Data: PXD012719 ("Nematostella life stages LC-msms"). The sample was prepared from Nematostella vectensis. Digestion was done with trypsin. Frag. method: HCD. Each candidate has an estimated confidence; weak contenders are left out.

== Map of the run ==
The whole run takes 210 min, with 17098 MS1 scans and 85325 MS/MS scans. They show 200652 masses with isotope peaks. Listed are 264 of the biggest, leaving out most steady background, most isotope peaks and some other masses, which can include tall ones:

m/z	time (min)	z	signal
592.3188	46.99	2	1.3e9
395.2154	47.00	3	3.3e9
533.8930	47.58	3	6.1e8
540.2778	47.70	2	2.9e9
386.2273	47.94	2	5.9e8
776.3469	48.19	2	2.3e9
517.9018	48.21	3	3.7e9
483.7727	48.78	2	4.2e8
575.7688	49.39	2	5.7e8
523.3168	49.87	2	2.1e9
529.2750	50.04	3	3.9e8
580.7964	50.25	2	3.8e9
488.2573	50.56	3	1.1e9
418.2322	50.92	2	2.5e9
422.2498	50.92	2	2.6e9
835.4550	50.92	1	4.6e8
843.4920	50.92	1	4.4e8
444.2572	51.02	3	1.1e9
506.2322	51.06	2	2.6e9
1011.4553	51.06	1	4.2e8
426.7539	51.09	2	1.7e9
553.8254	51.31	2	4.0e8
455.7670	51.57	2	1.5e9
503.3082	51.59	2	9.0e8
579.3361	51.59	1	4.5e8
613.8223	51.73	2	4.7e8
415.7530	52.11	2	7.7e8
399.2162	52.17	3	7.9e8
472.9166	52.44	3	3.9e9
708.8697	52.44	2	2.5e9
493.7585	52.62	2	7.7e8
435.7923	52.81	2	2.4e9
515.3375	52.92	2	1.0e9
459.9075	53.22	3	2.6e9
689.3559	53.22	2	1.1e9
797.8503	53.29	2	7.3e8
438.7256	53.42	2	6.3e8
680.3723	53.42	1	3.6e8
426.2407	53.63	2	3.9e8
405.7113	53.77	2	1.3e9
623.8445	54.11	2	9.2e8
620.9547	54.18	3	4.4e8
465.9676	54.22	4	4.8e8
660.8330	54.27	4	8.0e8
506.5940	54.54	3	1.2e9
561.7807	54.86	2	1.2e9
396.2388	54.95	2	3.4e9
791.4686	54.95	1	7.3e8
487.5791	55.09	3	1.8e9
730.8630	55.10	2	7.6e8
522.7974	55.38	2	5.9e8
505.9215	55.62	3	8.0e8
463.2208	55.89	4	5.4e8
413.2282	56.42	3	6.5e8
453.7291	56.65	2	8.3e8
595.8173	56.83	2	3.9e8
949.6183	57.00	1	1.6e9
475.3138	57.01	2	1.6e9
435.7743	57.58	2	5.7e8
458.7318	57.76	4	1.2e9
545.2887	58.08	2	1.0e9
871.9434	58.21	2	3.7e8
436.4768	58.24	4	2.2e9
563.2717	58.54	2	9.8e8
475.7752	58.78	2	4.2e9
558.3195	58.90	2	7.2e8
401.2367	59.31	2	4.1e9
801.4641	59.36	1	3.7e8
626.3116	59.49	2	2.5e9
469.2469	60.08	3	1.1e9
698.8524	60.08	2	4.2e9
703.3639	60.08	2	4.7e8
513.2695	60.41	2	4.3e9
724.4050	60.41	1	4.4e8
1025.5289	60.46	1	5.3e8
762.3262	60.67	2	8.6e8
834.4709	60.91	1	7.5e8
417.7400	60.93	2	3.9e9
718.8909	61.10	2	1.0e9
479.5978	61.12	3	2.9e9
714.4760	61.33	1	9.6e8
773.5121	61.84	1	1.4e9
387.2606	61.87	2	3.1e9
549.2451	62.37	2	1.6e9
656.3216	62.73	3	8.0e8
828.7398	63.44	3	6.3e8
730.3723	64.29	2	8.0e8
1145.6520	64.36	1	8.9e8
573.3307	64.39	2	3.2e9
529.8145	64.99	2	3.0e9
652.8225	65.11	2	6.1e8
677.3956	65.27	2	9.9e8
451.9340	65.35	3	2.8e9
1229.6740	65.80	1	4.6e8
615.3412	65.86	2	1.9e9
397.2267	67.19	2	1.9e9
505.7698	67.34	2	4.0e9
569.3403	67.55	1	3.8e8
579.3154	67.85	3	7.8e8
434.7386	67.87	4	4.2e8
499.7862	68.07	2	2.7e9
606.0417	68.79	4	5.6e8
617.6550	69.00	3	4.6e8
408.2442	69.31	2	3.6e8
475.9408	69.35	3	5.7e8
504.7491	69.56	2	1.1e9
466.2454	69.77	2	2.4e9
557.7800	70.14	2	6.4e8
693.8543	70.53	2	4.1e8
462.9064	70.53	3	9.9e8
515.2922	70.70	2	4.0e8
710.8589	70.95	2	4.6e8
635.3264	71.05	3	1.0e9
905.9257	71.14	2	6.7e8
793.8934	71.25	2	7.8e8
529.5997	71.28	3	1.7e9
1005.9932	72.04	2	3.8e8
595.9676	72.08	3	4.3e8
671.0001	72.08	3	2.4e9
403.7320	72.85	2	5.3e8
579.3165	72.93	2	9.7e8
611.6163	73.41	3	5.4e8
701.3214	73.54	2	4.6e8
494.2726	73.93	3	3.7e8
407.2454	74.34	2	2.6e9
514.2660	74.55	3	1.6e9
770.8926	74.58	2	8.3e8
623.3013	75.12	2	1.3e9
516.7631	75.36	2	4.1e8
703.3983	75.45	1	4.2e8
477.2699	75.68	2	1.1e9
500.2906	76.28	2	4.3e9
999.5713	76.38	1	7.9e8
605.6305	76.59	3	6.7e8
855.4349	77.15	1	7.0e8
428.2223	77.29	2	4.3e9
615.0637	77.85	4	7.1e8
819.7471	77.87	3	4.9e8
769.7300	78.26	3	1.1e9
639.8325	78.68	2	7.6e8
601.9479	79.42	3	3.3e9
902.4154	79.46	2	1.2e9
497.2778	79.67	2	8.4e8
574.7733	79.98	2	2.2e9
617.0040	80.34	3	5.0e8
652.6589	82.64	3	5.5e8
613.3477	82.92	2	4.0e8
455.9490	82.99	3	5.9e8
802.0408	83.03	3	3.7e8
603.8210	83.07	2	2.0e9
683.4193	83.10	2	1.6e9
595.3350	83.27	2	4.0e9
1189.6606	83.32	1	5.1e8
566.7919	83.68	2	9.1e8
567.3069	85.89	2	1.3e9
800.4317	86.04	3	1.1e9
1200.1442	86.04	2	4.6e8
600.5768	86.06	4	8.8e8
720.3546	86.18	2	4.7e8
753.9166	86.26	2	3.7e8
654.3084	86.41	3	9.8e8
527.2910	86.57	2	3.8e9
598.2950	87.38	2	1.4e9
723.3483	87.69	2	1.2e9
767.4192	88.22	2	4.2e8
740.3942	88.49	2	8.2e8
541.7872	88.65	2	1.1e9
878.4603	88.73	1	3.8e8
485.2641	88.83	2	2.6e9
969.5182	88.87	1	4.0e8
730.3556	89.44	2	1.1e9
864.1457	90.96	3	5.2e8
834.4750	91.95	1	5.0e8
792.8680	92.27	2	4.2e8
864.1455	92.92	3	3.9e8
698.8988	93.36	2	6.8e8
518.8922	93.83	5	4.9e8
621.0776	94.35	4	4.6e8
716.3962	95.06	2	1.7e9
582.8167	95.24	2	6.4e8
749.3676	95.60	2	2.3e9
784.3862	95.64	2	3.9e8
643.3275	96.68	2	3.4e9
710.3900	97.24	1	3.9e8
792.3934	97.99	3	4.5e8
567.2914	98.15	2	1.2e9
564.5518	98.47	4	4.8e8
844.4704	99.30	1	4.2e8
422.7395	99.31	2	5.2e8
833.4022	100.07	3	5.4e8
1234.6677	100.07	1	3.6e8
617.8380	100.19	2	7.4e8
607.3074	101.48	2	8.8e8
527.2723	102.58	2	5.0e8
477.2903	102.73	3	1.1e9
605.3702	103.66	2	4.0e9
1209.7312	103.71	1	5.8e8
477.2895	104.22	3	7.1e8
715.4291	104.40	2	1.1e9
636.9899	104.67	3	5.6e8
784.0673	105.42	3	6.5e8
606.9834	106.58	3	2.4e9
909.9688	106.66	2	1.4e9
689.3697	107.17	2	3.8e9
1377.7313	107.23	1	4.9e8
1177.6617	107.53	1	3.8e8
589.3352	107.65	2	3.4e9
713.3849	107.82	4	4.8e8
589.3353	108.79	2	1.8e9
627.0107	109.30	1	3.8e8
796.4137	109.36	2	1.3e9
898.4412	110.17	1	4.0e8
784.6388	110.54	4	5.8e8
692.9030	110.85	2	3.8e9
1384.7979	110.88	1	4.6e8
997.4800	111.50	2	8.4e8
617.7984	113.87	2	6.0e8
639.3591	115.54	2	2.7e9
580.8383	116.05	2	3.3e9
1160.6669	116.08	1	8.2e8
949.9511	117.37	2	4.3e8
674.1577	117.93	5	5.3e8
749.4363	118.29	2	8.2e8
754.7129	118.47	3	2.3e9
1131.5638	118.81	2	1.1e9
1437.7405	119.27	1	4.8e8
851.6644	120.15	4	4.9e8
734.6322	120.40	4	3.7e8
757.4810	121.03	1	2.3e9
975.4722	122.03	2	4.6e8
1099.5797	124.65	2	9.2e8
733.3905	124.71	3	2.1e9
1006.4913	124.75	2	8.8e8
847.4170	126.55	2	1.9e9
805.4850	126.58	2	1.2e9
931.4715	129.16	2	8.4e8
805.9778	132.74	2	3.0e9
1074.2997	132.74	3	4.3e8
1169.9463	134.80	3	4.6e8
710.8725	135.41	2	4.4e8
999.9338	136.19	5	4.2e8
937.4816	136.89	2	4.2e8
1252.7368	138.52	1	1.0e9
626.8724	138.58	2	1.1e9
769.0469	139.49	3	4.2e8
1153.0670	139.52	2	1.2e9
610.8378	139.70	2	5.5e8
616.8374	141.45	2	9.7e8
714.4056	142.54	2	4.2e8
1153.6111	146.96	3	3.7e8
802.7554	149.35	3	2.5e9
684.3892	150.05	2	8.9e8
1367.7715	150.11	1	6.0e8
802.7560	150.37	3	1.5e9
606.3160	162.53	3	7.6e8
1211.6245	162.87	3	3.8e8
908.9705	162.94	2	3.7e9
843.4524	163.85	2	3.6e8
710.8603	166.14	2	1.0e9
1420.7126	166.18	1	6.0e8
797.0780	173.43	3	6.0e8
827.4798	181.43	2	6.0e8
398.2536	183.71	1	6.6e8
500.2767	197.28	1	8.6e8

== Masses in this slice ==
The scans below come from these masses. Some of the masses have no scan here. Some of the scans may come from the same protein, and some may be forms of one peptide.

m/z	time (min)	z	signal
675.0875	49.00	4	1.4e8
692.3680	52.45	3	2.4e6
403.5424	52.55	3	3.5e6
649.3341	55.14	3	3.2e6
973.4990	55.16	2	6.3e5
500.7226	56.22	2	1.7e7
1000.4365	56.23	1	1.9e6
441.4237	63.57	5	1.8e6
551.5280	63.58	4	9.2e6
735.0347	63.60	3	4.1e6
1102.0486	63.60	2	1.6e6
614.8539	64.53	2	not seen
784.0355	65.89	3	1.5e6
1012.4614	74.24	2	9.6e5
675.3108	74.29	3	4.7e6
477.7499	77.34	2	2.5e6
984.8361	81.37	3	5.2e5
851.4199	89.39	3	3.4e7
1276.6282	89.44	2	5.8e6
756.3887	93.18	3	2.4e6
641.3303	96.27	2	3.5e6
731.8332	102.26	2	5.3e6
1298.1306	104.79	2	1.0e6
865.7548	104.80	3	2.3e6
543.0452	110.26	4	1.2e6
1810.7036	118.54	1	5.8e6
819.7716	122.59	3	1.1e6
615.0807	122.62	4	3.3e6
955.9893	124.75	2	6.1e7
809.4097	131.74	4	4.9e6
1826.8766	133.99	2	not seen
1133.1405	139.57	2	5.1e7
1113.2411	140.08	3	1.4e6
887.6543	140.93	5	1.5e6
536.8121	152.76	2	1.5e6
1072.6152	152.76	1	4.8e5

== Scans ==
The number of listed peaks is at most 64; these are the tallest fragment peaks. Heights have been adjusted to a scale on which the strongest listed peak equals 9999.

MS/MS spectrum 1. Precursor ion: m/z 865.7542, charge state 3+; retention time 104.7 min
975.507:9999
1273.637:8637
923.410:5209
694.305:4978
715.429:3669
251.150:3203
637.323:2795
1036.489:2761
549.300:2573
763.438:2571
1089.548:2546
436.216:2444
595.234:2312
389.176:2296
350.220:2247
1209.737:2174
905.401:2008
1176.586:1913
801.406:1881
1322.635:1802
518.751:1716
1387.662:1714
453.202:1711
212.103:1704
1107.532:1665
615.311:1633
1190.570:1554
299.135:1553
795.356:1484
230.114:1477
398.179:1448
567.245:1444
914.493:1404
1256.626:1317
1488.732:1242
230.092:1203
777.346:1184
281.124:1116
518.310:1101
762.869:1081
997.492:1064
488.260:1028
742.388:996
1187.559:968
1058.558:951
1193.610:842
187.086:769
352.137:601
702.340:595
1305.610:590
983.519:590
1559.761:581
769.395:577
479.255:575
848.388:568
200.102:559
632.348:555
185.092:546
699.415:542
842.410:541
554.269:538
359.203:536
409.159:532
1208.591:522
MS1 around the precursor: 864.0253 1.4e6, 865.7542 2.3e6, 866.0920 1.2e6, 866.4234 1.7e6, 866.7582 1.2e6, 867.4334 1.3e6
Fragment matches:
internal PS: 185.092
internal NP: 212.103
internal TQ: 230.114
internal NPS-H2O: 281.124
internal NPS: 299.135
b3: 352.137
b7-H2O++: 389.176
b7++: 398.179
b4: 409.159
y4: 436.216
b8-H2O++: 453.202
y9-H2O++: 479.255
y9++: 488.260
b9++: 518.751
y5: 549.300
b10++: 554.269
a5: 567.245
b5: 595.234
y12++: 637.323
b6: 694.305
y7: 763.438
b7-H2O: 777.346
b7: 795.356
b8-H2O: 905.401
b8: 923.410
y9: 975.507
b9: 1036.489
y10: 1089.548
b10: 1107.532
y11: 1176.586
b11-H2O: 1190.570
b11: 1208.591
y12-NH3: 1256.626
y12: 1273.637
b12-NH3: 1305.610
b12: 1322.635
y13: 1387.662
y14: 1488.732
y15: 1559.761
Ranking:
1. [Carbamyl]-GHNGWVTQIATNPSNPDTILSSSR | 0.85
2. anything else | 0.15
Source protein: Small ribosomal subunit protein RACK1 (NEMVEDRAFT_v1g167953, A7S9A5)

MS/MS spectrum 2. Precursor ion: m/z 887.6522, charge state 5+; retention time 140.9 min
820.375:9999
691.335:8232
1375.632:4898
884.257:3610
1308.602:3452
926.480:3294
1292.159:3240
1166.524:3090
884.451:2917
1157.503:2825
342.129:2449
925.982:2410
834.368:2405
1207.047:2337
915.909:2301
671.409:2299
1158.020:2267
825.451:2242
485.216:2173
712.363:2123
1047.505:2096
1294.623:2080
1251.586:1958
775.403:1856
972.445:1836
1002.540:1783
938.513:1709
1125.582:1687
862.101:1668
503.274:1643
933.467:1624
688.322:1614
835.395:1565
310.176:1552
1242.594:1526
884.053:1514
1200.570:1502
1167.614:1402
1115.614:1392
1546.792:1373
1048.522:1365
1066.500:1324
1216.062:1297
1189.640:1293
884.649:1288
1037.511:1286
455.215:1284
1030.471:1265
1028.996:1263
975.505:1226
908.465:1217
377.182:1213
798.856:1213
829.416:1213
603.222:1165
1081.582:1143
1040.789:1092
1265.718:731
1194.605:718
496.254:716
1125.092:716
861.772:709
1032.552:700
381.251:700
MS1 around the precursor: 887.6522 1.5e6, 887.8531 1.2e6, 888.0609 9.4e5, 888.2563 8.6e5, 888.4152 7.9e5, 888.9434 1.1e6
Fragment matches:
internal PDE: 342.129
b6++: 377.182
internal PDEL: 455.215
b8++: 485.216
y6: 712.363
b14++: 798.856
y7: 825.451
b15++: 834.368
b23+++: 861.772
b23+++ isotope: 862.101
parent-NH3^5: 884.053
parent-NH3^5 isotope: 884.257
parent-NH3^5 2nd isotope: 884.451
parent-NH3^5 3rd isotope: 884.649
b16++: 915.909
y16++: 925.982
y16++ isotope: 926.480
y8: 938.513
b17++: 972.445
y17++: 975.505
b18++: 1028.996
y20++: 1125.092
b22++: 1242.594
y11: 1265.718
b23++: 1292.159
Ranking:
1. HHVQNHTDLGEEAQAYILKGELVPDELMVDLILHELDAK as its M+1 isotope | 0.90
Source protein: GTP:AMP phosphotransferase, mitochondrial (NEMVEDRAFT_v1g184404, A7S170)

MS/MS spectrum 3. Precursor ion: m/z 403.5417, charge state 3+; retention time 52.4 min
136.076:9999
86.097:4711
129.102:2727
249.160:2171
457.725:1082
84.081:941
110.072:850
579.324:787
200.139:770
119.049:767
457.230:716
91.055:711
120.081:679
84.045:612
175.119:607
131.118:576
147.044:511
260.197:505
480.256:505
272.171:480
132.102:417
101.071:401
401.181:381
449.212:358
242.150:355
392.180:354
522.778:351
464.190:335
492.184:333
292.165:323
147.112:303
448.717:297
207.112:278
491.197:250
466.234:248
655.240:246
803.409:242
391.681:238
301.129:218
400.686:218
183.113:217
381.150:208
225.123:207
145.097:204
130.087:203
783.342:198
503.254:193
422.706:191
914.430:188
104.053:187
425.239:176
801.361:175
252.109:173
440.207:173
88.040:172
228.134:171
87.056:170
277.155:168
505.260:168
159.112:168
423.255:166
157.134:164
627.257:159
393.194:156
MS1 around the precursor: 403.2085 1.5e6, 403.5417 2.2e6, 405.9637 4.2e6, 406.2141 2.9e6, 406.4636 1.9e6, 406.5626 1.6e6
Fragment matches:
immonium E-H2O: 84.045
immonium K-NH3: 84.081
immonium L/I: 86.097
immonium N: 87.056
immonium Q: 101.071
immonium H: 110.072
y1: 132.102
immonium Y: 136.076
internal LQ: 242.150
a2: 249.160
internal NH: 252.109
y2: 260.197
b2: 277.155
internal YK: 292.165
internal HY: 301.129
internal ENH: 381.150
y3: 423.255
y7-H2O++: 457.230
y7-NH3++: 457.725
y7++: 466.234
y8++: 522.778
y6: 803.409
y7-NH3: 914.430
Ranking:
1. YLQENHYKL as its M+1 isotope | 0.80
2. anything else | 0.20
Source protein: GTP:AMP phosphotransferase, mitochondrial (NEMVEDRAFT_v1g184404, A7S170), if the peptide is right

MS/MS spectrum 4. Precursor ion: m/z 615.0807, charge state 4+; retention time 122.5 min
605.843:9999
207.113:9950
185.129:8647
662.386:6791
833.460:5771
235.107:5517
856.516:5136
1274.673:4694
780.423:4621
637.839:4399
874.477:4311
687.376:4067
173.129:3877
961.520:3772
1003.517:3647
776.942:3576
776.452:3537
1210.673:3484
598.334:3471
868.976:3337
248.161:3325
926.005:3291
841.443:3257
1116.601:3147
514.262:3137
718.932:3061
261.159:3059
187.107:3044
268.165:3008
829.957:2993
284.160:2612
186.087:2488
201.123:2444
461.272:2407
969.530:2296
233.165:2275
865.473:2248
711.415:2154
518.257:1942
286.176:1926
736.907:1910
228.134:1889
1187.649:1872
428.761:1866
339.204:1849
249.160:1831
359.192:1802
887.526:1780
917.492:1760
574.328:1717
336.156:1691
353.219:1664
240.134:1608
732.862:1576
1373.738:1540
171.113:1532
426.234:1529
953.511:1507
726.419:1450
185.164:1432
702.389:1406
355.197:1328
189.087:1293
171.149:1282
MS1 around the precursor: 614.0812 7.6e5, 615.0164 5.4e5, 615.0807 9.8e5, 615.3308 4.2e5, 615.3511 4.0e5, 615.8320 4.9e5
Fragment matches:
internal IG: 171.113
internal SL-CO: 173.129
internal AN: 186.087
internal TS: 189.087
internal SL: 201.123
a2: 207.113
b2: 235.107
y2: 248.161
b3: 336.156
y6-NH3++: 355.197
y3-H2O: 359.192
y4: 514.262
b5-H2O: 518.257
y11++: 605.843
y12++: 662.386
y13++: 718.932
y6: 726.419
y14++: 776.452
y15++: 833.460
y7: 841.443
y16++: 868.976
y17-NH3++: 917.492
y17++: 926.005
y18++: 961.520
y8: 969.530
y11: 1210.673
Ranking:
1. YATSLANANDLIGALKDVIHETK | 0.99
Source protein: Phosphoacetylglucosamine mutase (NEMVEDRAFT_v1g242391, A7S2H7)
Apparently also in the isolation window: IAVSVVSALEYLHSNLK (3+), giving b2 185.129, y4 461.272, y5 598.334, y6 711.415, y7 874.477, y8 1003.517, y9 1116.601, y10 1187.649, y11 1274.673, y12 1373.738

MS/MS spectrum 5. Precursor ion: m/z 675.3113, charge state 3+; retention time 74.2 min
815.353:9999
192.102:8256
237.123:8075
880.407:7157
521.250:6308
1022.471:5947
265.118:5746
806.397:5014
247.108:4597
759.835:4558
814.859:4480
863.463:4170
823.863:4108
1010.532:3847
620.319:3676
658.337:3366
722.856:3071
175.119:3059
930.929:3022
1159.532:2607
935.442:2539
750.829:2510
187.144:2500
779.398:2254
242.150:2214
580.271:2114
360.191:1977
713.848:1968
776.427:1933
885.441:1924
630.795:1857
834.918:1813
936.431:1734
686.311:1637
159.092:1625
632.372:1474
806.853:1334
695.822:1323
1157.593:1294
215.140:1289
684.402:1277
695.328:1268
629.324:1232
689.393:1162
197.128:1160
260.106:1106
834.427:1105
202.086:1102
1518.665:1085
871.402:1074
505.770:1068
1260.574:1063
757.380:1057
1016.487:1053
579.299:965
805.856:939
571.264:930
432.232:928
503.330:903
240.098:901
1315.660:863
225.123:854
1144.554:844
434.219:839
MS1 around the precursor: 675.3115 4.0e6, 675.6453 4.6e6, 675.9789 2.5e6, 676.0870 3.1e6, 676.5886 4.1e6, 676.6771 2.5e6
Fragment matches:
immonium W: 159.092
y1: 175.119
internal TI-CO: 187.144
internal TI-H2O: 197.128
internal TI: 215.140
a2: 237.123
internal IQ: 242.150
b2-H2O: 247.108
internal C[Carbamidomethyl]V: 260.106
b2: 265.118
b3-H2O: 360.191
y3: 434.219
y4: 521.250
y9-H2O++: 571.264
y9++: 580.271
y5: 620.319
y10++: 630.795
y11-H2O++: 686.311
y12-H2O++: 750.829
y12++: 759.835
y6: 806.397
y13-H2O++: 814.859
y13-NH3++: 815.353
y13++: 823.863
y14-H2O++: 871.402
y14++: 880.407
y15++: 930.929
y7: 935.442
y8: 1022.471
y9: 1159.532
y10: 1260.574
y12: 1518.665
Ranking:
1. YTIQEETHSEWVSC[Carbamidomethyl]VR | 0.99
Source protein: Small ribosomal subunit protein RACK1 (NEMVEDRAFT_v1g167953, A7S9A5)

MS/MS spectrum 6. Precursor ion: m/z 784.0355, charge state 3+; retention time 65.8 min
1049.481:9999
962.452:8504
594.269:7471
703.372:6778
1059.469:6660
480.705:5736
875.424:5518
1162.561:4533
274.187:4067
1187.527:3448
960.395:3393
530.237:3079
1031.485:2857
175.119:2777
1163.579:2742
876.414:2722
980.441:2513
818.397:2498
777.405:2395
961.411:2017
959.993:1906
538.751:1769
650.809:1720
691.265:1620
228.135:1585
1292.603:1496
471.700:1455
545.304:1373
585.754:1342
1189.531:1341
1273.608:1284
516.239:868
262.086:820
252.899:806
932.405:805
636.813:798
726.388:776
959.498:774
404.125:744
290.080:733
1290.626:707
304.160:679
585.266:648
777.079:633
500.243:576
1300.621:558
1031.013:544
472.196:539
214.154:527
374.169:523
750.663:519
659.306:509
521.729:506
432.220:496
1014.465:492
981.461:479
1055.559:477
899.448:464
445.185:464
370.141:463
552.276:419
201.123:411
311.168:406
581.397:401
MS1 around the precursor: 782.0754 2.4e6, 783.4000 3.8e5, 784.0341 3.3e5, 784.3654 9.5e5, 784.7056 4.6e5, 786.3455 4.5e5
Fragment matches:
y1: 175.119
internal LS: 201.123
internal VQ: 228.135
a2: 262.086
b2: 290.080
y2: 304.160
b3: 404.125
y3: 432.220
b7++: 445.185
b8-H2O++: 471.700
b8-NH3++: 472.196
b8++: 480.705
y10-H2O++: 516.239
b9-NH3++: 521.729
b9++: 530.237
y4: 545.304
b10-H2O++: 585.266
b10-NH3++: 585.754
b10++: 594.269
y12-H2O++: 636.813
b11++: 650.809
b5: 691.265
y6: 703.372
y7: 818.397
y8: 875.424
y17-NH3++: 899.448
a8: 932.405
b8: 960.395
y9: 962.452
b19-H2O++: 1014.465
y10-H2O: 1031.485
y10: 1049.481
b9: 1059.469
y11: 1162.561
b10: 1187.527
y12-NH3: 1273.608
y12: 1290.626
b11: 1300.621
Ranking:
1. C[Carbamidomethyl]ENMRPTAVQLSSGDGTLQER as its M+1 isotope | 0.99
Source protein: Inositol 2-dehydrogenase (NEMVEDRAFT_v1g169715, A7SEM4)

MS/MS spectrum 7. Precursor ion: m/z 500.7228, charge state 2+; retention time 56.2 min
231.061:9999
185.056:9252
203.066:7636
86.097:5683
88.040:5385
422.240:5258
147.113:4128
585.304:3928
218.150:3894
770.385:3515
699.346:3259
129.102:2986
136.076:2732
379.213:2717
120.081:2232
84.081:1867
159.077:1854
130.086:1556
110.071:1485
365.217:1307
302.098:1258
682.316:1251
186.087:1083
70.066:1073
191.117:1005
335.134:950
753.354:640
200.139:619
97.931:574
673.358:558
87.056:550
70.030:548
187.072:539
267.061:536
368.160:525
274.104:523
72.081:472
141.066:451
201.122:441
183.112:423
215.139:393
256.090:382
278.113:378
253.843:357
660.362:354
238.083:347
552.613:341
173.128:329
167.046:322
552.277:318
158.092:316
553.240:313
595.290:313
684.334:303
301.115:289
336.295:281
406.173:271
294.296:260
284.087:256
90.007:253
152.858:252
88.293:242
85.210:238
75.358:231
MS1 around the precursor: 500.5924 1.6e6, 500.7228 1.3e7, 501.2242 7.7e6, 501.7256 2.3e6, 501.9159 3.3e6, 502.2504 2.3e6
Fragment matches:
immonium K-NH3: 84.081
immonium N: 87.056
a1: 88.040
immonium F: 120.081
y1-H2O: 129.102
y1-NH3: 130.086
immonium Y: 136.076
y1: 147.113
internal AN-CO: 158.092
internal DA-CO: 159.077
internal AN: 186.087
internal DA: 187.072
y2-H2O: 200.139
y2-NH3: 201.122
a2: 203.066
y2: 218.150
b2: 231.061
a3: 274.104
internal NY: 278.113
b3-H2O: 284.087
internal DAN: 301.115
b3: 302.098
internal NYG: 335.134
y3: 365.217
internal YGF: 368.160
internal ANYG: 406.173
y4: 422.240
y5: 585.304
y6-NH3: 682.316
y6: 699.346
y7-NH3: 753.354
y7: 770.385
Ranking:
1. DDANYGFAK | 0.99
Source protein: Small ribosomal subunit protein RACK1 (NEMVEDRAFT_v1g167953, A7S9A5)

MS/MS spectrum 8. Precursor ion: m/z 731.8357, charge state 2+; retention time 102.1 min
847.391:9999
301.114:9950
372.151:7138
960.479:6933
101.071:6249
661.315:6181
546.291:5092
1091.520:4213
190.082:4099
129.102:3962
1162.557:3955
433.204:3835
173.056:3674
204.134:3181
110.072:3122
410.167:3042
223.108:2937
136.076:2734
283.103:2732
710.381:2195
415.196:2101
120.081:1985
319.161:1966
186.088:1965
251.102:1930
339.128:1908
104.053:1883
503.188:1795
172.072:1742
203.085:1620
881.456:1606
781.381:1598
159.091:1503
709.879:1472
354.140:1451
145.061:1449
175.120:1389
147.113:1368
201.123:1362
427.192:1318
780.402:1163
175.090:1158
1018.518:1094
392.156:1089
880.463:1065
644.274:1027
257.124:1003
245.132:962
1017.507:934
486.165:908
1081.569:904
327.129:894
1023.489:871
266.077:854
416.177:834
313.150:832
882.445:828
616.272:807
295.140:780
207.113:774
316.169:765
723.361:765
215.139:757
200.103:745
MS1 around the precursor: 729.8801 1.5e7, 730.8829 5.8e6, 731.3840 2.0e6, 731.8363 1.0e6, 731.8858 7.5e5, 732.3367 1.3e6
Fragment matches:
immonium Q: 101.071
immonium M: 104.053
y1-H2O: 129.102
a2: 145.061
y1: 147.113
immonium W: 159.091
b2: 173.056
internal AM-CO: 175.090
internal GQ: 186.088
internal QA: 200.103
internal AM: 203.085
y2: 204.134
internal ML: 245.132
internal GQA: 257.124
b3-H2O: 283.103
b3: 301.114
internal AML: 316.169
y3: 319.161
b4-H2O: 354.140
b4: 372.151
y4-H2O: 415.196
y4-NH3: 416.177
y4: 433.204
b5-NH3: 486.165
b5: 503.188
y5: 546.291
b6: 616.272
y6: 661.315
y7: 847.391
y8: 960.479
y9: 1091.520
y10: 1162.557
Ranking:
1. DGQAMLWDLNDGK | 0.99
Source protein: Small ribosomal subunit protein RACK1 (NEMVEDRAFT_v1g167953, A7S9A5)

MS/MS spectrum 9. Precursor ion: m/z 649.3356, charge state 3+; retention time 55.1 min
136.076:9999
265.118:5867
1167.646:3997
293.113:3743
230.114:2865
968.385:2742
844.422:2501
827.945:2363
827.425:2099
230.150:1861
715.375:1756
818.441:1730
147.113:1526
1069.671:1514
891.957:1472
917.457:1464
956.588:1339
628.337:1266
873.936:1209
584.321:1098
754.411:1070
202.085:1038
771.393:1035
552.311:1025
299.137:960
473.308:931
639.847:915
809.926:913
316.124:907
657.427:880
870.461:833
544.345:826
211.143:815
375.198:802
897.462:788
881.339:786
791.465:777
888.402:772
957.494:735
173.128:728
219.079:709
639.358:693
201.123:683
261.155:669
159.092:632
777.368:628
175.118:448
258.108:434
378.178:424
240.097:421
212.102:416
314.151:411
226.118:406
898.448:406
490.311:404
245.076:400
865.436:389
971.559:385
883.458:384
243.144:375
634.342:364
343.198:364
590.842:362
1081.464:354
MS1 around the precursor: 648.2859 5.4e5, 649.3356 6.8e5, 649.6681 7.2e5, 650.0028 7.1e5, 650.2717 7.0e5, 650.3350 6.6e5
Fragment matches:
immonium Y: 136.076
y1: 147.113
internal PL: 211.143
internal QT-H2O: 212.102
internal QT: 230.114
internal TK: 230.150
internal EQ-H2O: 240.097
internal NK: 243.144
internal EQ: 258.108
a2: 265.118
b2: 293.113
y4: 552.311
y9++: 584.321
y10-H2O++: 639.358
y10-NH3++: 639.847
y5: 715.375
y12-NH3++: 754.411
y13-H2O++: 818.441
y6: 844.422
y14-NH3++: 883.458
y14++: 891.957
y7: 957.494
y9: 1167.646
Ranking:
1. YEEQTKPLIEYYNKK | 0.98
Source protein: GTP:AMP phosphotransferase, mitochondrial (NEMVEDRAFT_v1g184404, A7S170)

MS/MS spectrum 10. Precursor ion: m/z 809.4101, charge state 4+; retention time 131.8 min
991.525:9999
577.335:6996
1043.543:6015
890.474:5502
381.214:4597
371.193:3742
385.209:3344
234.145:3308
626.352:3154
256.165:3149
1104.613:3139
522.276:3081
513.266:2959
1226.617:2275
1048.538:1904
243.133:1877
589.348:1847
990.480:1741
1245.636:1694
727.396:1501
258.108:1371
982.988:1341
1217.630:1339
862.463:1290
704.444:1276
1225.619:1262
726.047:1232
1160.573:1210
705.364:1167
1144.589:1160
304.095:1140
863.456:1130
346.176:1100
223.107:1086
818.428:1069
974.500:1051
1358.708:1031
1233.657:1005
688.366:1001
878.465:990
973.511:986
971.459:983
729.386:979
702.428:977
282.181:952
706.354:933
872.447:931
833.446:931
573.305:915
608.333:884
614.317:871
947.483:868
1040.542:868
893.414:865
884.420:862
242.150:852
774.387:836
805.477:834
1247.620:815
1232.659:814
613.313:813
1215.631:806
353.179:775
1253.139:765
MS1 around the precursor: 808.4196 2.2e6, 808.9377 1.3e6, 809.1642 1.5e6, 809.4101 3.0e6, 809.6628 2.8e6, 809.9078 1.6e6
Fragment matches:
y5++: 353.179
y8++: 522.276
y10-H2O++: 614.317
y12++: 729.386
y6: 818.428
y8: 1043.543
y9: 1144.589
y20++: 1160.573
y10: 1245.636
y11: 1358.708
Ranking:
1. ALMDGIQALGGLYHDYGVLTTPQLHYMVR as its M+2 isotope | 0.50
2. ALMDGIQ[Deamidated]ALGGLYHDYGVLTTPQLHYMVR as its M+1 isotope | 0.40
The extra dalton could be deamidation or an isotope peak.
Source protein: Phosphoacetylglucosamine mutase (NEMVEDRAFT_v1g242391, A7S2H7)

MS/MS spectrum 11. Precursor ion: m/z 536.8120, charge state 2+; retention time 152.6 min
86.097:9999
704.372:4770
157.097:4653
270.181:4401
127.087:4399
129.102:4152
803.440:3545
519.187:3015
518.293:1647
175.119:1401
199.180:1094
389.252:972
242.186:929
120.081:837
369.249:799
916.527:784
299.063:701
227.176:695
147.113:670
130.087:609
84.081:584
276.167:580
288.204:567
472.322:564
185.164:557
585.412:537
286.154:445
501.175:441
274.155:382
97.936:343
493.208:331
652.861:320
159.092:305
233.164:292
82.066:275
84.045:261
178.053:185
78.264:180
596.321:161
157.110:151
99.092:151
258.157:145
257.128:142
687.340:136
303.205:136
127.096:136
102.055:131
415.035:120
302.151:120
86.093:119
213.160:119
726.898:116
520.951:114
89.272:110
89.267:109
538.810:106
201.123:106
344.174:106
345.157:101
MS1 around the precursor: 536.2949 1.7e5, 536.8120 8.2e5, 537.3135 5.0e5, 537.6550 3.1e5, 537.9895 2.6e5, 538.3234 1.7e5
Fragment matches:
immonium E-H2O: 84.045
immonium L/I: 86.097
immonium E: 102.055
a1: 129.102
b1: 157.097
y1-H2O: 157.110
immonium W: 159.092
y1: 175.119
internal IV-CO: 185.164
internal IV: 213.160
a2: 242.186
y2-H2O: 258.157
b2: 270.181
y2: 276.167
internal VW: 286.154
y5-NH3++: 344.174
b3: 369.249
y3: 389.252
y4: 518.293
y5-NH3: 687.340
y5: 704.372
y6: 803.440
y7: 916.527
Ranking:
1. [Carbamyl]-LIVWELTR | 0.90
Source protein: Small ribosomal subunit protein RACK1 (NEMVEDRAFT_v1g167953, A7S9A5)

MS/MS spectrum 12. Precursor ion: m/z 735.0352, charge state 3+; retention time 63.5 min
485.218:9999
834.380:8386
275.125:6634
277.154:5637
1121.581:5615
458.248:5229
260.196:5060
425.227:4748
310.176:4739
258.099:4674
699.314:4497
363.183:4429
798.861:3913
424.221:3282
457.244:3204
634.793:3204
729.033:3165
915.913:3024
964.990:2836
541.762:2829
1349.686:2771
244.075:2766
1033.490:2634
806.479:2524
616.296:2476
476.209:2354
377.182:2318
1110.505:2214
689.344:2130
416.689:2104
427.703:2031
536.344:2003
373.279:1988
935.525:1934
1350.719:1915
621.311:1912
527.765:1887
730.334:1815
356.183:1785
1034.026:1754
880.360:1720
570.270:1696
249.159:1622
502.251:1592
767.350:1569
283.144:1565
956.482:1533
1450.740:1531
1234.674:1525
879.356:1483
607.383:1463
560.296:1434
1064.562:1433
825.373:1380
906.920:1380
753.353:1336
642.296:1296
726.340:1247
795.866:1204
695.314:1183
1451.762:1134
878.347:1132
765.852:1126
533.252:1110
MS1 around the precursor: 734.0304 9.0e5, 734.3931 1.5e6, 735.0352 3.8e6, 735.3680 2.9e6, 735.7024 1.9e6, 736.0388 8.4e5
Fragment matches:
internal YI-CO: 249.159
y2: 260.196
b2: 275.125
internal YI: 277.154
b3-H2O: 356.183
y3: 373.279
b6++: 377.182
b7++: 427.703
b8-H2O++: 476.209
b8++: 485.218
b4: 502.251
b9-NH3++: 533.252
y4: 536.344
b9++: 541.762
b10++: 570.270
y5: 607.383
b5: 616.296
b11++: 634.793
y18+++: 689.344
b12++: 699.314
parent-H2O+++: 729.033
b6: 753.353
b14++: 798.861
y7: 806.479
b15-H2O++: 825.373
b15++: 834.380
b16++: 915.913
y8: 935.525
y17-NH3++: 956.482
y17++: 964.990
y9: 1064.562
y10: 1121.581
y11: 1234.674
y12: 1349.686
y13: 1450.740
Ranking:
1. HHVQNHTDLGEEAQAYILK | 0.99
Source protein: GTP:AMP phosphotransferase, mitochondrial (NEMVEDRAFT_v1g184404, A7S170)

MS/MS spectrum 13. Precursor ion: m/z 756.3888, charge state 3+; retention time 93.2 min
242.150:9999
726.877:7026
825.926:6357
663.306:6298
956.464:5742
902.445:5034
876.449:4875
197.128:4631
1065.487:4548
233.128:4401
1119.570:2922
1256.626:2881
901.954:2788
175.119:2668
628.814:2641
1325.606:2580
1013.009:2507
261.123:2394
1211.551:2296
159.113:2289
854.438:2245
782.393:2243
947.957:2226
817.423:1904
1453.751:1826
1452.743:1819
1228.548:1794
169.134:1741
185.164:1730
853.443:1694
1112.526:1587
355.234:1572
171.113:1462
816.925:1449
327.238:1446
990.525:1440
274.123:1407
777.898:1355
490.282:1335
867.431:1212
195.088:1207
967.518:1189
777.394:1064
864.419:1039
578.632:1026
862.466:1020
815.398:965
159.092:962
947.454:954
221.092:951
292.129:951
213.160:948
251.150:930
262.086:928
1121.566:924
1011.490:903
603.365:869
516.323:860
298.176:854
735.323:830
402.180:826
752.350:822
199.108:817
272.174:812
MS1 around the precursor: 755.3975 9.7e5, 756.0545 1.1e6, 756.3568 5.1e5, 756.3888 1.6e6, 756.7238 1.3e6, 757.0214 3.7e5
Fragment matches:
internal PV-CO: 169.134
internal AV: 171.113
y1: 175.119
internal VI-CO: 185.164
internal PV: 197.128
internal TP: 199.108
internal VI: 213.160
b3: 242.150
internal C[Carbamidomethyl]T: 262.086
internal IC[Carbamidomethyl]: 274.123
internal TPV: 298.176
a4: 327.238
b4: 355.234
y4: 490.282
y5: 603.365
y10++: 628.814
y12++: 726.877
y13++: 777.394
y13++ isotope: 777.898
y14-H2O++: 816.925
y14-H2O++ isotope: 817.423
y14++: 825.926
y7: 862.466
y15++: 876.449
y16-H2O++: 947.454
y16-NH3++: 947.957
y16++: 956.464
y8: 990.525
y17++: 1013.009
y9: 1119.570
y10: 1256.626
y12: 1452.743
y12 isotope: 1453.751
Ranking:
1. AAVIC[Carbamidomethyl]TPTPVHEQC[Carbamidomethyl]VLMALR as its M+1 isotope | 0.99
Source protein: Inositol 2-dehydrogenase (NEMVEDRAFT_v1g169715, A7SEM4)

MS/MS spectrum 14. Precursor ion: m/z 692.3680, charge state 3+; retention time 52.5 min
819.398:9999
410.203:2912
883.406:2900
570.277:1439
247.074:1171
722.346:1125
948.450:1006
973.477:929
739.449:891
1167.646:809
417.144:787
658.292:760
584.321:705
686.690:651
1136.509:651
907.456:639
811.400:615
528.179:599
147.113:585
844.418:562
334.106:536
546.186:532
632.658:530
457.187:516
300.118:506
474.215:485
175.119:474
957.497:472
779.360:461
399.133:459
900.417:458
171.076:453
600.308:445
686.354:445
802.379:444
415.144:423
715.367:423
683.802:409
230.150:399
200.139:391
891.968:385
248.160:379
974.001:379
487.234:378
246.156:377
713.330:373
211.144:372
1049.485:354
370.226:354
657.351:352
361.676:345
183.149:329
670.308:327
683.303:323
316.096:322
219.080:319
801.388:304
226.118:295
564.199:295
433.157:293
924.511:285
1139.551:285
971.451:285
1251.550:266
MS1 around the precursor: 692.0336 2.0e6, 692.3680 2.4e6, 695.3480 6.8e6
Fragment matches:
y1: 147.113
y9++: 584.321
parent-NH3+++: 686.354
parent-NH3+++ isotope: 686.690
y5: 715.367
b6: 779.360
y6: 844.418
y14++: 891.968
b7: 907.456
y7: 957.497
y9: 1167.646
Ranking:
1. KYEEQTKPLIEYYNKK as its M+1 isotope | 0.90
Source protein: GTP:AMP phosphotransferase, mitochondrial (NEMVEDRAFT_v1g184404, A7S170)

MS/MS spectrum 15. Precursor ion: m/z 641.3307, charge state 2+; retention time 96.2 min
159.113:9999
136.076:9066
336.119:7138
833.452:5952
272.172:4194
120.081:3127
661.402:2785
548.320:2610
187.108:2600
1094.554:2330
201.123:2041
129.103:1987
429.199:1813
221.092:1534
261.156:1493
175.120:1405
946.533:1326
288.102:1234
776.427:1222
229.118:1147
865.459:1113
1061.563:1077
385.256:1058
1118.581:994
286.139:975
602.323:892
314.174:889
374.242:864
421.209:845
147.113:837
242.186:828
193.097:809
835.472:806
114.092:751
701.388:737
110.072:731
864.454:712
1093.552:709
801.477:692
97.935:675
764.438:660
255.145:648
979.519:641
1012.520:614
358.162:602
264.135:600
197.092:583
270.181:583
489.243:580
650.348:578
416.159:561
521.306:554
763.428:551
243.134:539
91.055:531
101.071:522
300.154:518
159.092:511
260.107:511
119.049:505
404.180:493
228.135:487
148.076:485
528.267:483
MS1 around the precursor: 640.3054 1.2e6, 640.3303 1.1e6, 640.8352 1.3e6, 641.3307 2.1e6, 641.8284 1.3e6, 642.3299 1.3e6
Fragment matches:
immonium Y: 136.076
y1: 175.120
a2: 193.097
internal DL-CO: 201.123
b2: 221.092
internal DL: 229.118
y2-NH3: 255.145
y2: 272.172
internal GDL: 286.139
b3: 336.119
y3: 385.256
y4: 548.320
y5: 661.402
y6: 776.427
y7: 833.452
y8: 946.533
y9: 1061.563
y10: 1118.581
Ranking:
1. YGDLGDIYIPR | 0.90
Source protein: RRM domain-containing protein (NEMVEDRAFT_v1g108573, A7S877)

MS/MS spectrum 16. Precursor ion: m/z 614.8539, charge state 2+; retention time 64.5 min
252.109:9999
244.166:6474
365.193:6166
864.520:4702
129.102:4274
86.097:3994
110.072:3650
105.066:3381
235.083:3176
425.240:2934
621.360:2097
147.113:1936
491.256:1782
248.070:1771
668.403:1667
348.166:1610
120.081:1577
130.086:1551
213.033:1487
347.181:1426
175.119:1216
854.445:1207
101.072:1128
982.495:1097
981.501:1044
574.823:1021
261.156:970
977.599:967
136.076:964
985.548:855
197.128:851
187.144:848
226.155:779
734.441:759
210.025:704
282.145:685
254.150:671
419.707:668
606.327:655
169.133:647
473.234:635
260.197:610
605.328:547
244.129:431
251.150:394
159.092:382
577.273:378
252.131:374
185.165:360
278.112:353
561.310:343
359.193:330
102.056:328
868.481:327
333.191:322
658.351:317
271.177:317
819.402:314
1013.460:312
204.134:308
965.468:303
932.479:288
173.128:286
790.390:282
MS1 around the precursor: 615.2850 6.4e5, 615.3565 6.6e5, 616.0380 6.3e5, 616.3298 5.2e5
Fragment matches:
immonium L/I: 86.097
immonium H: 110.072
y1-H2O: 129.102
y1-NH3: 130.086
y1: 147.113
internal PV-CO: 169.133
internal PV: 197.128
y2-H2O: 226.155
b2-NH3: 235.083
y2: 244.166
internal HL: 251.150
b2: 252.109
b3-H2O: 347.181
b3-NH3: 348.166
y3: 359.193
b3: 365.193
internal PVID: 425.240
b5: 561.310
internal PVPVID: 621.360
y6: 668.403
y8: 864.520
y9: 977.599
b9: 985.548
Ranking:
1. NHLPVPVIDPK | 0.99
Source protein: sulfite oxidase (NEMVEDRAFT_v1g228729, A7RTU7)

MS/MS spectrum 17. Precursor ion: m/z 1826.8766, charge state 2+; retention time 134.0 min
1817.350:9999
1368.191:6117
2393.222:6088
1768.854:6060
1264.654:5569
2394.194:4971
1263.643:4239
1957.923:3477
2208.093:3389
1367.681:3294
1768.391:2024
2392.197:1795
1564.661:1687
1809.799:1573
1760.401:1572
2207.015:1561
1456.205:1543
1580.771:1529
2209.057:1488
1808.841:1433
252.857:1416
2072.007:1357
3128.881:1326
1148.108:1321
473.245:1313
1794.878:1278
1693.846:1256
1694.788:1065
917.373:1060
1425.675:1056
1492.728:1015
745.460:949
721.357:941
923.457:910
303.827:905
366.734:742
Fragment matches:
y4: 473.245
y6: 721.357
b8: 917.373
y8: 923.457
y11: 1263.643
y11 isotope: 1264.654
y25++: 1367.681
y25++ isotope: 1368.191
y14: 1492.728
b14-NH3: 1564.661
b29-H2O++: 1580.771
b15: 1694.788
y32++: 1768.391
parent-NH3++: 1817.350
b18: 2072.007
y22: 2392.197
Ranking:
1. DGQAMLWDLNDGKHLYTLSGGDIINAMTFSPNR as its M+2 isotope | 0.90
Source protein: Small ribosomal subunit protein RACK1 (NEMVEDRAFT_v1g167953, A7S9A5)

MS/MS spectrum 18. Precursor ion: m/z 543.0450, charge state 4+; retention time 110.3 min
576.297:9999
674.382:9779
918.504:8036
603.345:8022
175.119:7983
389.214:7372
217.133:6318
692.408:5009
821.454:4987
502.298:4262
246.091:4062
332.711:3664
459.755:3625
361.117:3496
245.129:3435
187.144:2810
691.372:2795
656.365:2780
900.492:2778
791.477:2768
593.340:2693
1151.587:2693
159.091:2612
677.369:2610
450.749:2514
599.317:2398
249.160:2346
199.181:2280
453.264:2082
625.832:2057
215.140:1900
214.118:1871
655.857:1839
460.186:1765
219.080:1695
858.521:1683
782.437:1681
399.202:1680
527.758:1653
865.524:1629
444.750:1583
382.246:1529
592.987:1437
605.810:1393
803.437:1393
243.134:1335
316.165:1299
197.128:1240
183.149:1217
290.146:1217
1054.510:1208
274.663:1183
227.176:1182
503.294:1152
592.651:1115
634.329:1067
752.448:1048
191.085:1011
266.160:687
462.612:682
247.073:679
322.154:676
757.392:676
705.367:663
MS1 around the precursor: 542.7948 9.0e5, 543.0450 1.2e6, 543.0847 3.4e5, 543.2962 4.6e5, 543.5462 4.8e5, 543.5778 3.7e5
Fragment matches:
y1: 175.119
internal TI-CO: 187.144
internal VP: 197.128
internal VN: 214.118
internal TI: 215.140
internal PF-CO: 217.133
internal MD-CO: 219.080
internal PF: 245.129
internal NM: 246.091
internal MD: 247.073
b2: 266.160
y2: 290.146
internal PFA: 316.165
internal NMD: 361.117
y3: 389.214
b8-NH3++: 444.750
y8-H2O++: 450.749
b8++: 453.264
y8++: 459.755
internal VNMD: 460.186
y4: 502.298
b10++: 576.297
b5: 593.340
y5: 603.345
b11++: 625.832
y6: 674.382
b6: 692.408
b7: 791.477
y7-H2O: 803.437
y7: 821.454
y8-H2O: 900.492
y8: 918.504
b10: 1151.587
Ranking:
1. HKIDVVVNMDVPFATIVDR as its M+1 isotope | 0.99
Source protein: GTP:AMP phosphotransferase, mitochondrial (NEMVEDRAFT_v1g184404, A7S170)

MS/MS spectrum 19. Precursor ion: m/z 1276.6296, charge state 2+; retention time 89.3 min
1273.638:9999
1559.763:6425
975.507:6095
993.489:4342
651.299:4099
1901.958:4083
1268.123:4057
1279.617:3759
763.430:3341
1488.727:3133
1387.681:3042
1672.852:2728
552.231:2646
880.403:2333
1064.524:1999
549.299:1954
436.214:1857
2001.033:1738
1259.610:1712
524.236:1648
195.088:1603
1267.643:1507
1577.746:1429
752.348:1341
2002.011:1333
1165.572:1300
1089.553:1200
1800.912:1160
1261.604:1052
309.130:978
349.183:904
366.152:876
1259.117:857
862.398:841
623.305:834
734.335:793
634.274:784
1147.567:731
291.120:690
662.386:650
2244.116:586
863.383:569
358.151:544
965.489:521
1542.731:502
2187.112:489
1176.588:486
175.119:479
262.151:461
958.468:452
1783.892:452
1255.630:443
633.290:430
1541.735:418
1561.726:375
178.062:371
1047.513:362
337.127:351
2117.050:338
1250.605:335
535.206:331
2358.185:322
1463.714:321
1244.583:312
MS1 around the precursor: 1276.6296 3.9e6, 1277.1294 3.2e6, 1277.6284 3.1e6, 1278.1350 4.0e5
Compared with scan 1, this peptide measures about 43.00 Da lighter. The peaks in common include scan 1's y7, y9, y10, y11, y12, y13, y14 and y15. Moved by the same mass: scan 1's b5 to 552.231, b6 to 651.299, b7 to 752.348, b8 to 880.403, b9 to 993.489.
Fragment matches:
y1: 175.119
b2: 195.088
y2: 262.151
b3-H2O: 291.120
b3: 309.130
y3: 349.183
internal NGW: 358.151
b4: 366.152
y4: 436.214
a5: 524.236
b5-NH3: 535.206
y5: 549.299
b5: 552.231
a6: 623.305
b6-H2O: 633.290
b6-NH3: 634.274
b6: 651.299
y6: 662.386
b7-H2O: 734.335
b7: 752.348
y7: 763.430
b8-H2O: 862.398
b8-NH3: 863.383
b8: 880.403
a9: 965.489
y9: 975.507
b9: 993.489
b10: 1064.524
y10: 1089.553
b11-H2O: 1147.567
b11: 1165.572
y11: 1176.588
y12-H2O: 1255.630
b12-H2O: 1261.604
parent-NH3++: 1268.123
y12: 1273.638
b12: 1279.617
y13: 1387.681
b14: 1463.714
y14: 1488.727
y15-NH3: 1542.731
y15: 1559.763
b15: 1577.746
y16: 1672.852
y17-NH3: 1783.892
y17: 1800.912
y18: 1901.958
y19: 2001.033
b20: 2117.050
y20: 2187.112
y21: 2244.116
y22: 2358.185
Ranking:
1. GHNGWVTQIATNPSNPDTILSSSR | 0.99
Source protein: Small ribosomal subunit protein RACK1 (NEMVEDRAFT_v1g167953, A7S9A5)

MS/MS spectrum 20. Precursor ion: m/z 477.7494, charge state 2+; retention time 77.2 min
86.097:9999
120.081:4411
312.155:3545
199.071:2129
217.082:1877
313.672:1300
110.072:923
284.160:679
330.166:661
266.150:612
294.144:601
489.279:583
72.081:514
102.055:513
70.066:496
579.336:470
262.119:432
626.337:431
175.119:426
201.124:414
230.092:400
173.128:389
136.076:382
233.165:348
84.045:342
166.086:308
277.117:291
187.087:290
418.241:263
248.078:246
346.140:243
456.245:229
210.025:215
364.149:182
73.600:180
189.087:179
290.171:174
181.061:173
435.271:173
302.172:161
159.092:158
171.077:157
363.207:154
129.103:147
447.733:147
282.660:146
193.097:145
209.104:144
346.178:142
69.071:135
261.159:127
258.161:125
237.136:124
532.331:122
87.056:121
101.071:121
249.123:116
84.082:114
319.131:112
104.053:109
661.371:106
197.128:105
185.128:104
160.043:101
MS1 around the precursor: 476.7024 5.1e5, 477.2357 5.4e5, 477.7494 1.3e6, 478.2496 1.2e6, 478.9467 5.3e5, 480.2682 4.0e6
Fragment matches:
immonium V: 72.081
immonium H: 110.072
immonium W: 159.092
y1: 175.119
b1: 230.092
y6++: 313.672
y7++: 363.207
y4: 418.241
y5: 489.279
y6: 626.337
Ranking:
1. [Carbamyl]-WVHAVSGR | 0.40
2. anything else | 0.60
Source protein: GTP:AMP phosphotransferase, mitochondrial (NEMVEDRAFT_v1g184404, A7S170), if the peptide is right

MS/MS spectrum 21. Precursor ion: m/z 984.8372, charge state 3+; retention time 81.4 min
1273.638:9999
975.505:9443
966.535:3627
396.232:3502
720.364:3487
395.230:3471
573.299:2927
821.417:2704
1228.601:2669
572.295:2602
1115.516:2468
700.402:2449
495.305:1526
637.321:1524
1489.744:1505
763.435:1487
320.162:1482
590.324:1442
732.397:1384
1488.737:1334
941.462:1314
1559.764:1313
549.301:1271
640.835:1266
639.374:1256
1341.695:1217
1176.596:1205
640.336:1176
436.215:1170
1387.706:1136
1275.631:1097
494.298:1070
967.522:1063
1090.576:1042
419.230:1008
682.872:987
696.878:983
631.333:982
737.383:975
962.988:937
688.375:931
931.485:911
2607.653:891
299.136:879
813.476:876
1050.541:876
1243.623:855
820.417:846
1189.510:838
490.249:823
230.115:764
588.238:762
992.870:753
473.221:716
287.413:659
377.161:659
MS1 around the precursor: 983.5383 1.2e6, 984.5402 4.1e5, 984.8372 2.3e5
Fragment matches:
internal NPS: 299.136
y4: 436.215
y5: 549.301
b12-H2O++: 631.333
y12++: 637.321
b12++: 640.336
b12++ isotope: 640.835
b13++: 696.878
b14++: 732.397
y7: 763.435
y9: 975.505
b10: 1050.541
y11: 1176.596
y12: 1273.638
y13: 1387.706
y14: 1488.737
y14 isotope: 1489.744
y15: 1559.764
Ranking:
1. GTLKGHNGWVTQIATNPSNPDTILSSSR as its M+1 isotope | 0.90
Source protein: Small ribosomal subunit protein RACK1 (NEMVEDRAFT_v1g167953, A7S9A5)

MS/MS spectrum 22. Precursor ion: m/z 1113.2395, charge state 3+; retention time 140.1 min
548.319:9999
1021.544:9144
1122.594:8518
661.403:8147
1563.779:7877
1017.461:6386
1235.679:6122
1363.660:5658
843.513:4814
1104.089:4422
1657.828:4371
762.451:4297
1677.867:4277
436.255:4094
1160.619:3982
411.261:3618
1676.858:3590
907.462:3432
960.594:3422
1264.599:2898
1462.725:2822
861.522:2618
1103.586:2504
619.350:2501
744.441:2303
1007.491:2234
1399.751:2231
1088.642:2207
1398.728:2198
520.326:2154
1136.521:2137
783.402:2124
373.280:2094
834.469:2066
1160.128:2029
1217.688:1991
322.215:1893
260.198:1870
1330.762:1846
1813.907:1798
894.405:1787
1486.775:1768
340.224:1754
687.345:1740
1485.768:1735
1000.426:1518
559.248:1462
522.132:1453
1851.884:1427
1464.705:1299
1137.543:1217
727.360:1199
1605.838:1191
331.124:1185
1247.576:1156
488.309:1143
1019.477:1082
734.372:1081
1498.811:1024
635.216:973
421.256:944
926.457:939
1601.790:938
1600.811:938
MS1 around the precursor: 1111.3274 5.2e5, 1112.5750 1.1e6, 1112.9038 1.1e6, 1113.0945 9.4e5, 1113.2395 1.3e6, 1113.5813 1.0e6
Fragment matches:
b3: 331.124
y3: 421.256
internal PPLQ: 436.255
internal PFNAE: 559.248
b14++: 783.402
y7-NH3: 907.462
b9-NH3: 1000.426
b9: 1017.461
y8: 1021.544
y9: 1122.594
y20++: 1160.128
y10: 1235.679
y11: 1398.728
y12: 1485.768
y12 isotope: 1486.775
y13: 1600.811
y14: 1657.828
Ranking:
1. NSEKPFNAEPPLQLLGDSYITPNELFFVR as its M+2 isotope | 0.90
Source protein: sulfite oxidase (NEMVEDRAFT_v1g228729, A7RTU7)

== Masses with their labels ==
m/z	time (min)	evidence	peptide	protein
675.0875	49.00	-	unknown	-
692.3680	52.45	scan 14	KYEEQTKPLIEYYNKK as its M+1 isotope	GTP:AMP phosphotransferase, mitochondrial (A7S170)
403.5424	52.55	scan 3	YLQENHYKL as its M+1 isotope (uncertain)	GTP:AMP phosphotransferase, mitochondrial (A7S170), if the peptide is right
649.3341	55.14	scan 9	YEEQTKPLIEYYNKK	GTP:AMP phosphotransferase, mitochondrial (A7S170)
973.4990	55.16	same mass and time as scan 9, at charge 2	YEEQTKPLIEYYNKK	GTP:AMP phosphotransferase, mitochondrial (A7S170)
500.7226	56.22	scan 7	DDANYGFAK	Small ribosomal subunit protein RACK1 (A7S9A5)
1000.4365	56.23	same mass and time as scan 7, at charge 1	DDANYGFAK	Small ribosomal subunit protein RACK1 (A7S9A5)
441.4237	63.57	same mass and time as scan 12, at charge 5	HHVQNHTDLGEEAQAYILK	GTP:AMP phosphotransferase, mitochondrial (A7S170)
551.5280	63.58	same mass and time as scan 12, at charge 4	HHVQNHTDLGEEAQAYILK	GTP:AMP phosphotransferase, mitochondrial (A7S170)
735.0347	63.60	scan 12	HHVQNHTDLGEEAQAYILK	GTP:AMP phosphotransferase, mitochondrial (A7S170)
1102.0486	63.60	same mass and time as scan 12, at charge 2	HHVQNHTDLGEEAQAYILK	GTP:AMP phosphotransferase, mitochondrial (A7S170)
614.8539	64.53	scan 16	NHLPVPVIDPK	sulfite oxidase (A7RTU7)
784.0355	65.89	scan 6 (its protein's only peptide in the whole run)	C[Carbamidomethyl]ENMRPTAVQLSSGDGTLQER as its M+1 isotope	Inositol 2-dehydrogenase (A7SEM4) (rests on one peptide)
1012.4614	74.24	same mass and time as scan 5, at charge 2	YTIQEETHSEWVSC[Carbamidomethyl]VR	Small ribosomal subunit protein RACK1 (A7S9A5)
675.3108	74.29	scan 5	YTIQEETHSEWVSC[Carbamidomethyl]VR	Small ribosomal subunit protein RACK1 (A7S9A5)
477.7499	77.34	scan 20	[Carbamyl]-WVHAVSGR (only a guess)	GTP:AMP phosphotransferase, mitochondrial (A7S170), if the peptide is right
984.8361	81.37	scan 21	GTLKGHNGWVTQIATNPSNPDTILSSSR as its M+1 isotope	Small ribosomal subunit protein RACK1 (A7S9A5)
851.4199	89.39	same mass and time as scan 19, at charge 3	GHNGWVTQIATNPSNPDTILSSSR	Small ribosomal subunit protein RACK1 (A7S9A5)
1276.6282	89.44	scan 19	GHNGWVTQIATNPSNPDTILSSSR	Small ribosomal subunit protein RACK1 (A7S9A5)
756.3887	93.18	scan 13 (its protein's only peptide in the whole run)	AAVIC[Carbamidomethyl]TPTPVHEQC[Carbamidomethyl]VLMALR as its M+1 isotope	Inositol 2-dehydrogenase (A7SEM4) (rests on one peptide)
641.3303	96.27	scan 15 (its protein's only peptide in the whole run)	YGDLGDIYIPR	RRM domain-containing protein (A7S877) (rests on one peptide)
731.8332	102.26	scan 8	DGQAMLWDLNDGK	Small ribosomal subunit protein RACK1 (A7S9A5)
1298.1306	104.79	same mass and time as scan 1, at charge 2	[Carbamyl]-GHNGWVTQIATNPSNPDTILSSSR	Small ribosomal subunit protein RACK1 (A7S9A5)
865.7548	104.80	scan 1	[Carbamyl]-GHNGWVTQIATNPSNPDTILSSSR	Small ribosomal subunit protein RACK1 (A7S9A5)
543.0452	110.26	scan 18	HKIDVVVNMDVPFATIVDR as its M+1 isotope	GTP:AMP phosphotransferase, mitochondrial (A7S170)
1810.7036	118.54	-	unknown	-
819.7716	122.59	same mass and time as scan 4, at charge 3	YATSLANANDLIGALKDVIHETK	Phosphoacetylglucosamine mutase (A7S2H7)
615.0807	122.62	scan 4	YATSLANANDLIGALKDVIHETK	Phosphoacetylglucosamine mutase (A7S2H7)
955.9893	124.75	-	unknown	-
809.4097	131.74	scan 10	ALMDGIQALGGLYHDYGVLTTPQLHYMVR as its M+2 isotope (uncertain)	Phosphoacetylglucosamine mutase (A7S2H7)
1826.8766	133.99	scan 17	DGQAMLWDLNDGKHLYTLSGGDIINAMTFSPNR as its M+2 isotope	Small ribosomal subunit protein RACK1 (A7S9A5)
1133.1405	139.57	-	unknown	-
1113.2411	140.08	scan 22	NSEKPFNAEPPLQLLGDSYITPNELFFVR as its M+2 isotope	sulfite oxidase (A7RTU7)
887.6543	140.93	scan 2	HHVQNHTDLGEEAQAYILKGELVPDELMVDLILHELDAK as its M+1 isotope	GTP:AMP phosphotransferase, mitochondrial (A7S170)
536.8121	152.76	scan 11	[Carbamyl]-LIVWELTR	Small ribosomal subunit protein RACK1 (A7S9A5)
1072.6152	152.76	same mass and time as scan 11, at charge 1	[Carbamyl]-LIVWELTR	Small ribosomal subunit protein RACK1 (A7S9A5)

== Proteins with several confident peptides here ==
- Scans 1, 5, 7, 8, 11, 17, 19 and 21: 7 peptides of Small ribosomal subunit protein RACK1 (NEMVEDRAFT_v1g167953, A7S9A5). These scans cover residues 9-36, 40-56, 140-155 and 213-245 of its 315 residues.
- Scans 2, 9, 12, 14 and 18: 5 peptides of GTP:AMP phosphotransferase, mitochondrial (NEMVEDRAFT_v1g184404, A7S170). These scans cover residues 32-70, 93-111 and 162-177 of its 206 residues. Scans 3 and 20 may belong here too.
- Scans 4 and 10: 2 peptides of Phosphoacetylglucosamine mutase (NEMVEDRAFT_v1g242391, A7S2H7). These scans cover residues 92-114 and 139-167 of its 541 residues.
- Scans 6 and 13: 2 peptides of Inositol 2-dehydrogenase (NEMVEDRAFT_v1g169715, A7SEM4). These scans cover residues 74-93 and 258-278 of its 339 residues.
- Scans 16 and 22: 2 peptides of sulfite oxidase (NEMVEDRAFT_v1g228729, A7RTU7). These scans cover residues 107-146 of its 472 residues.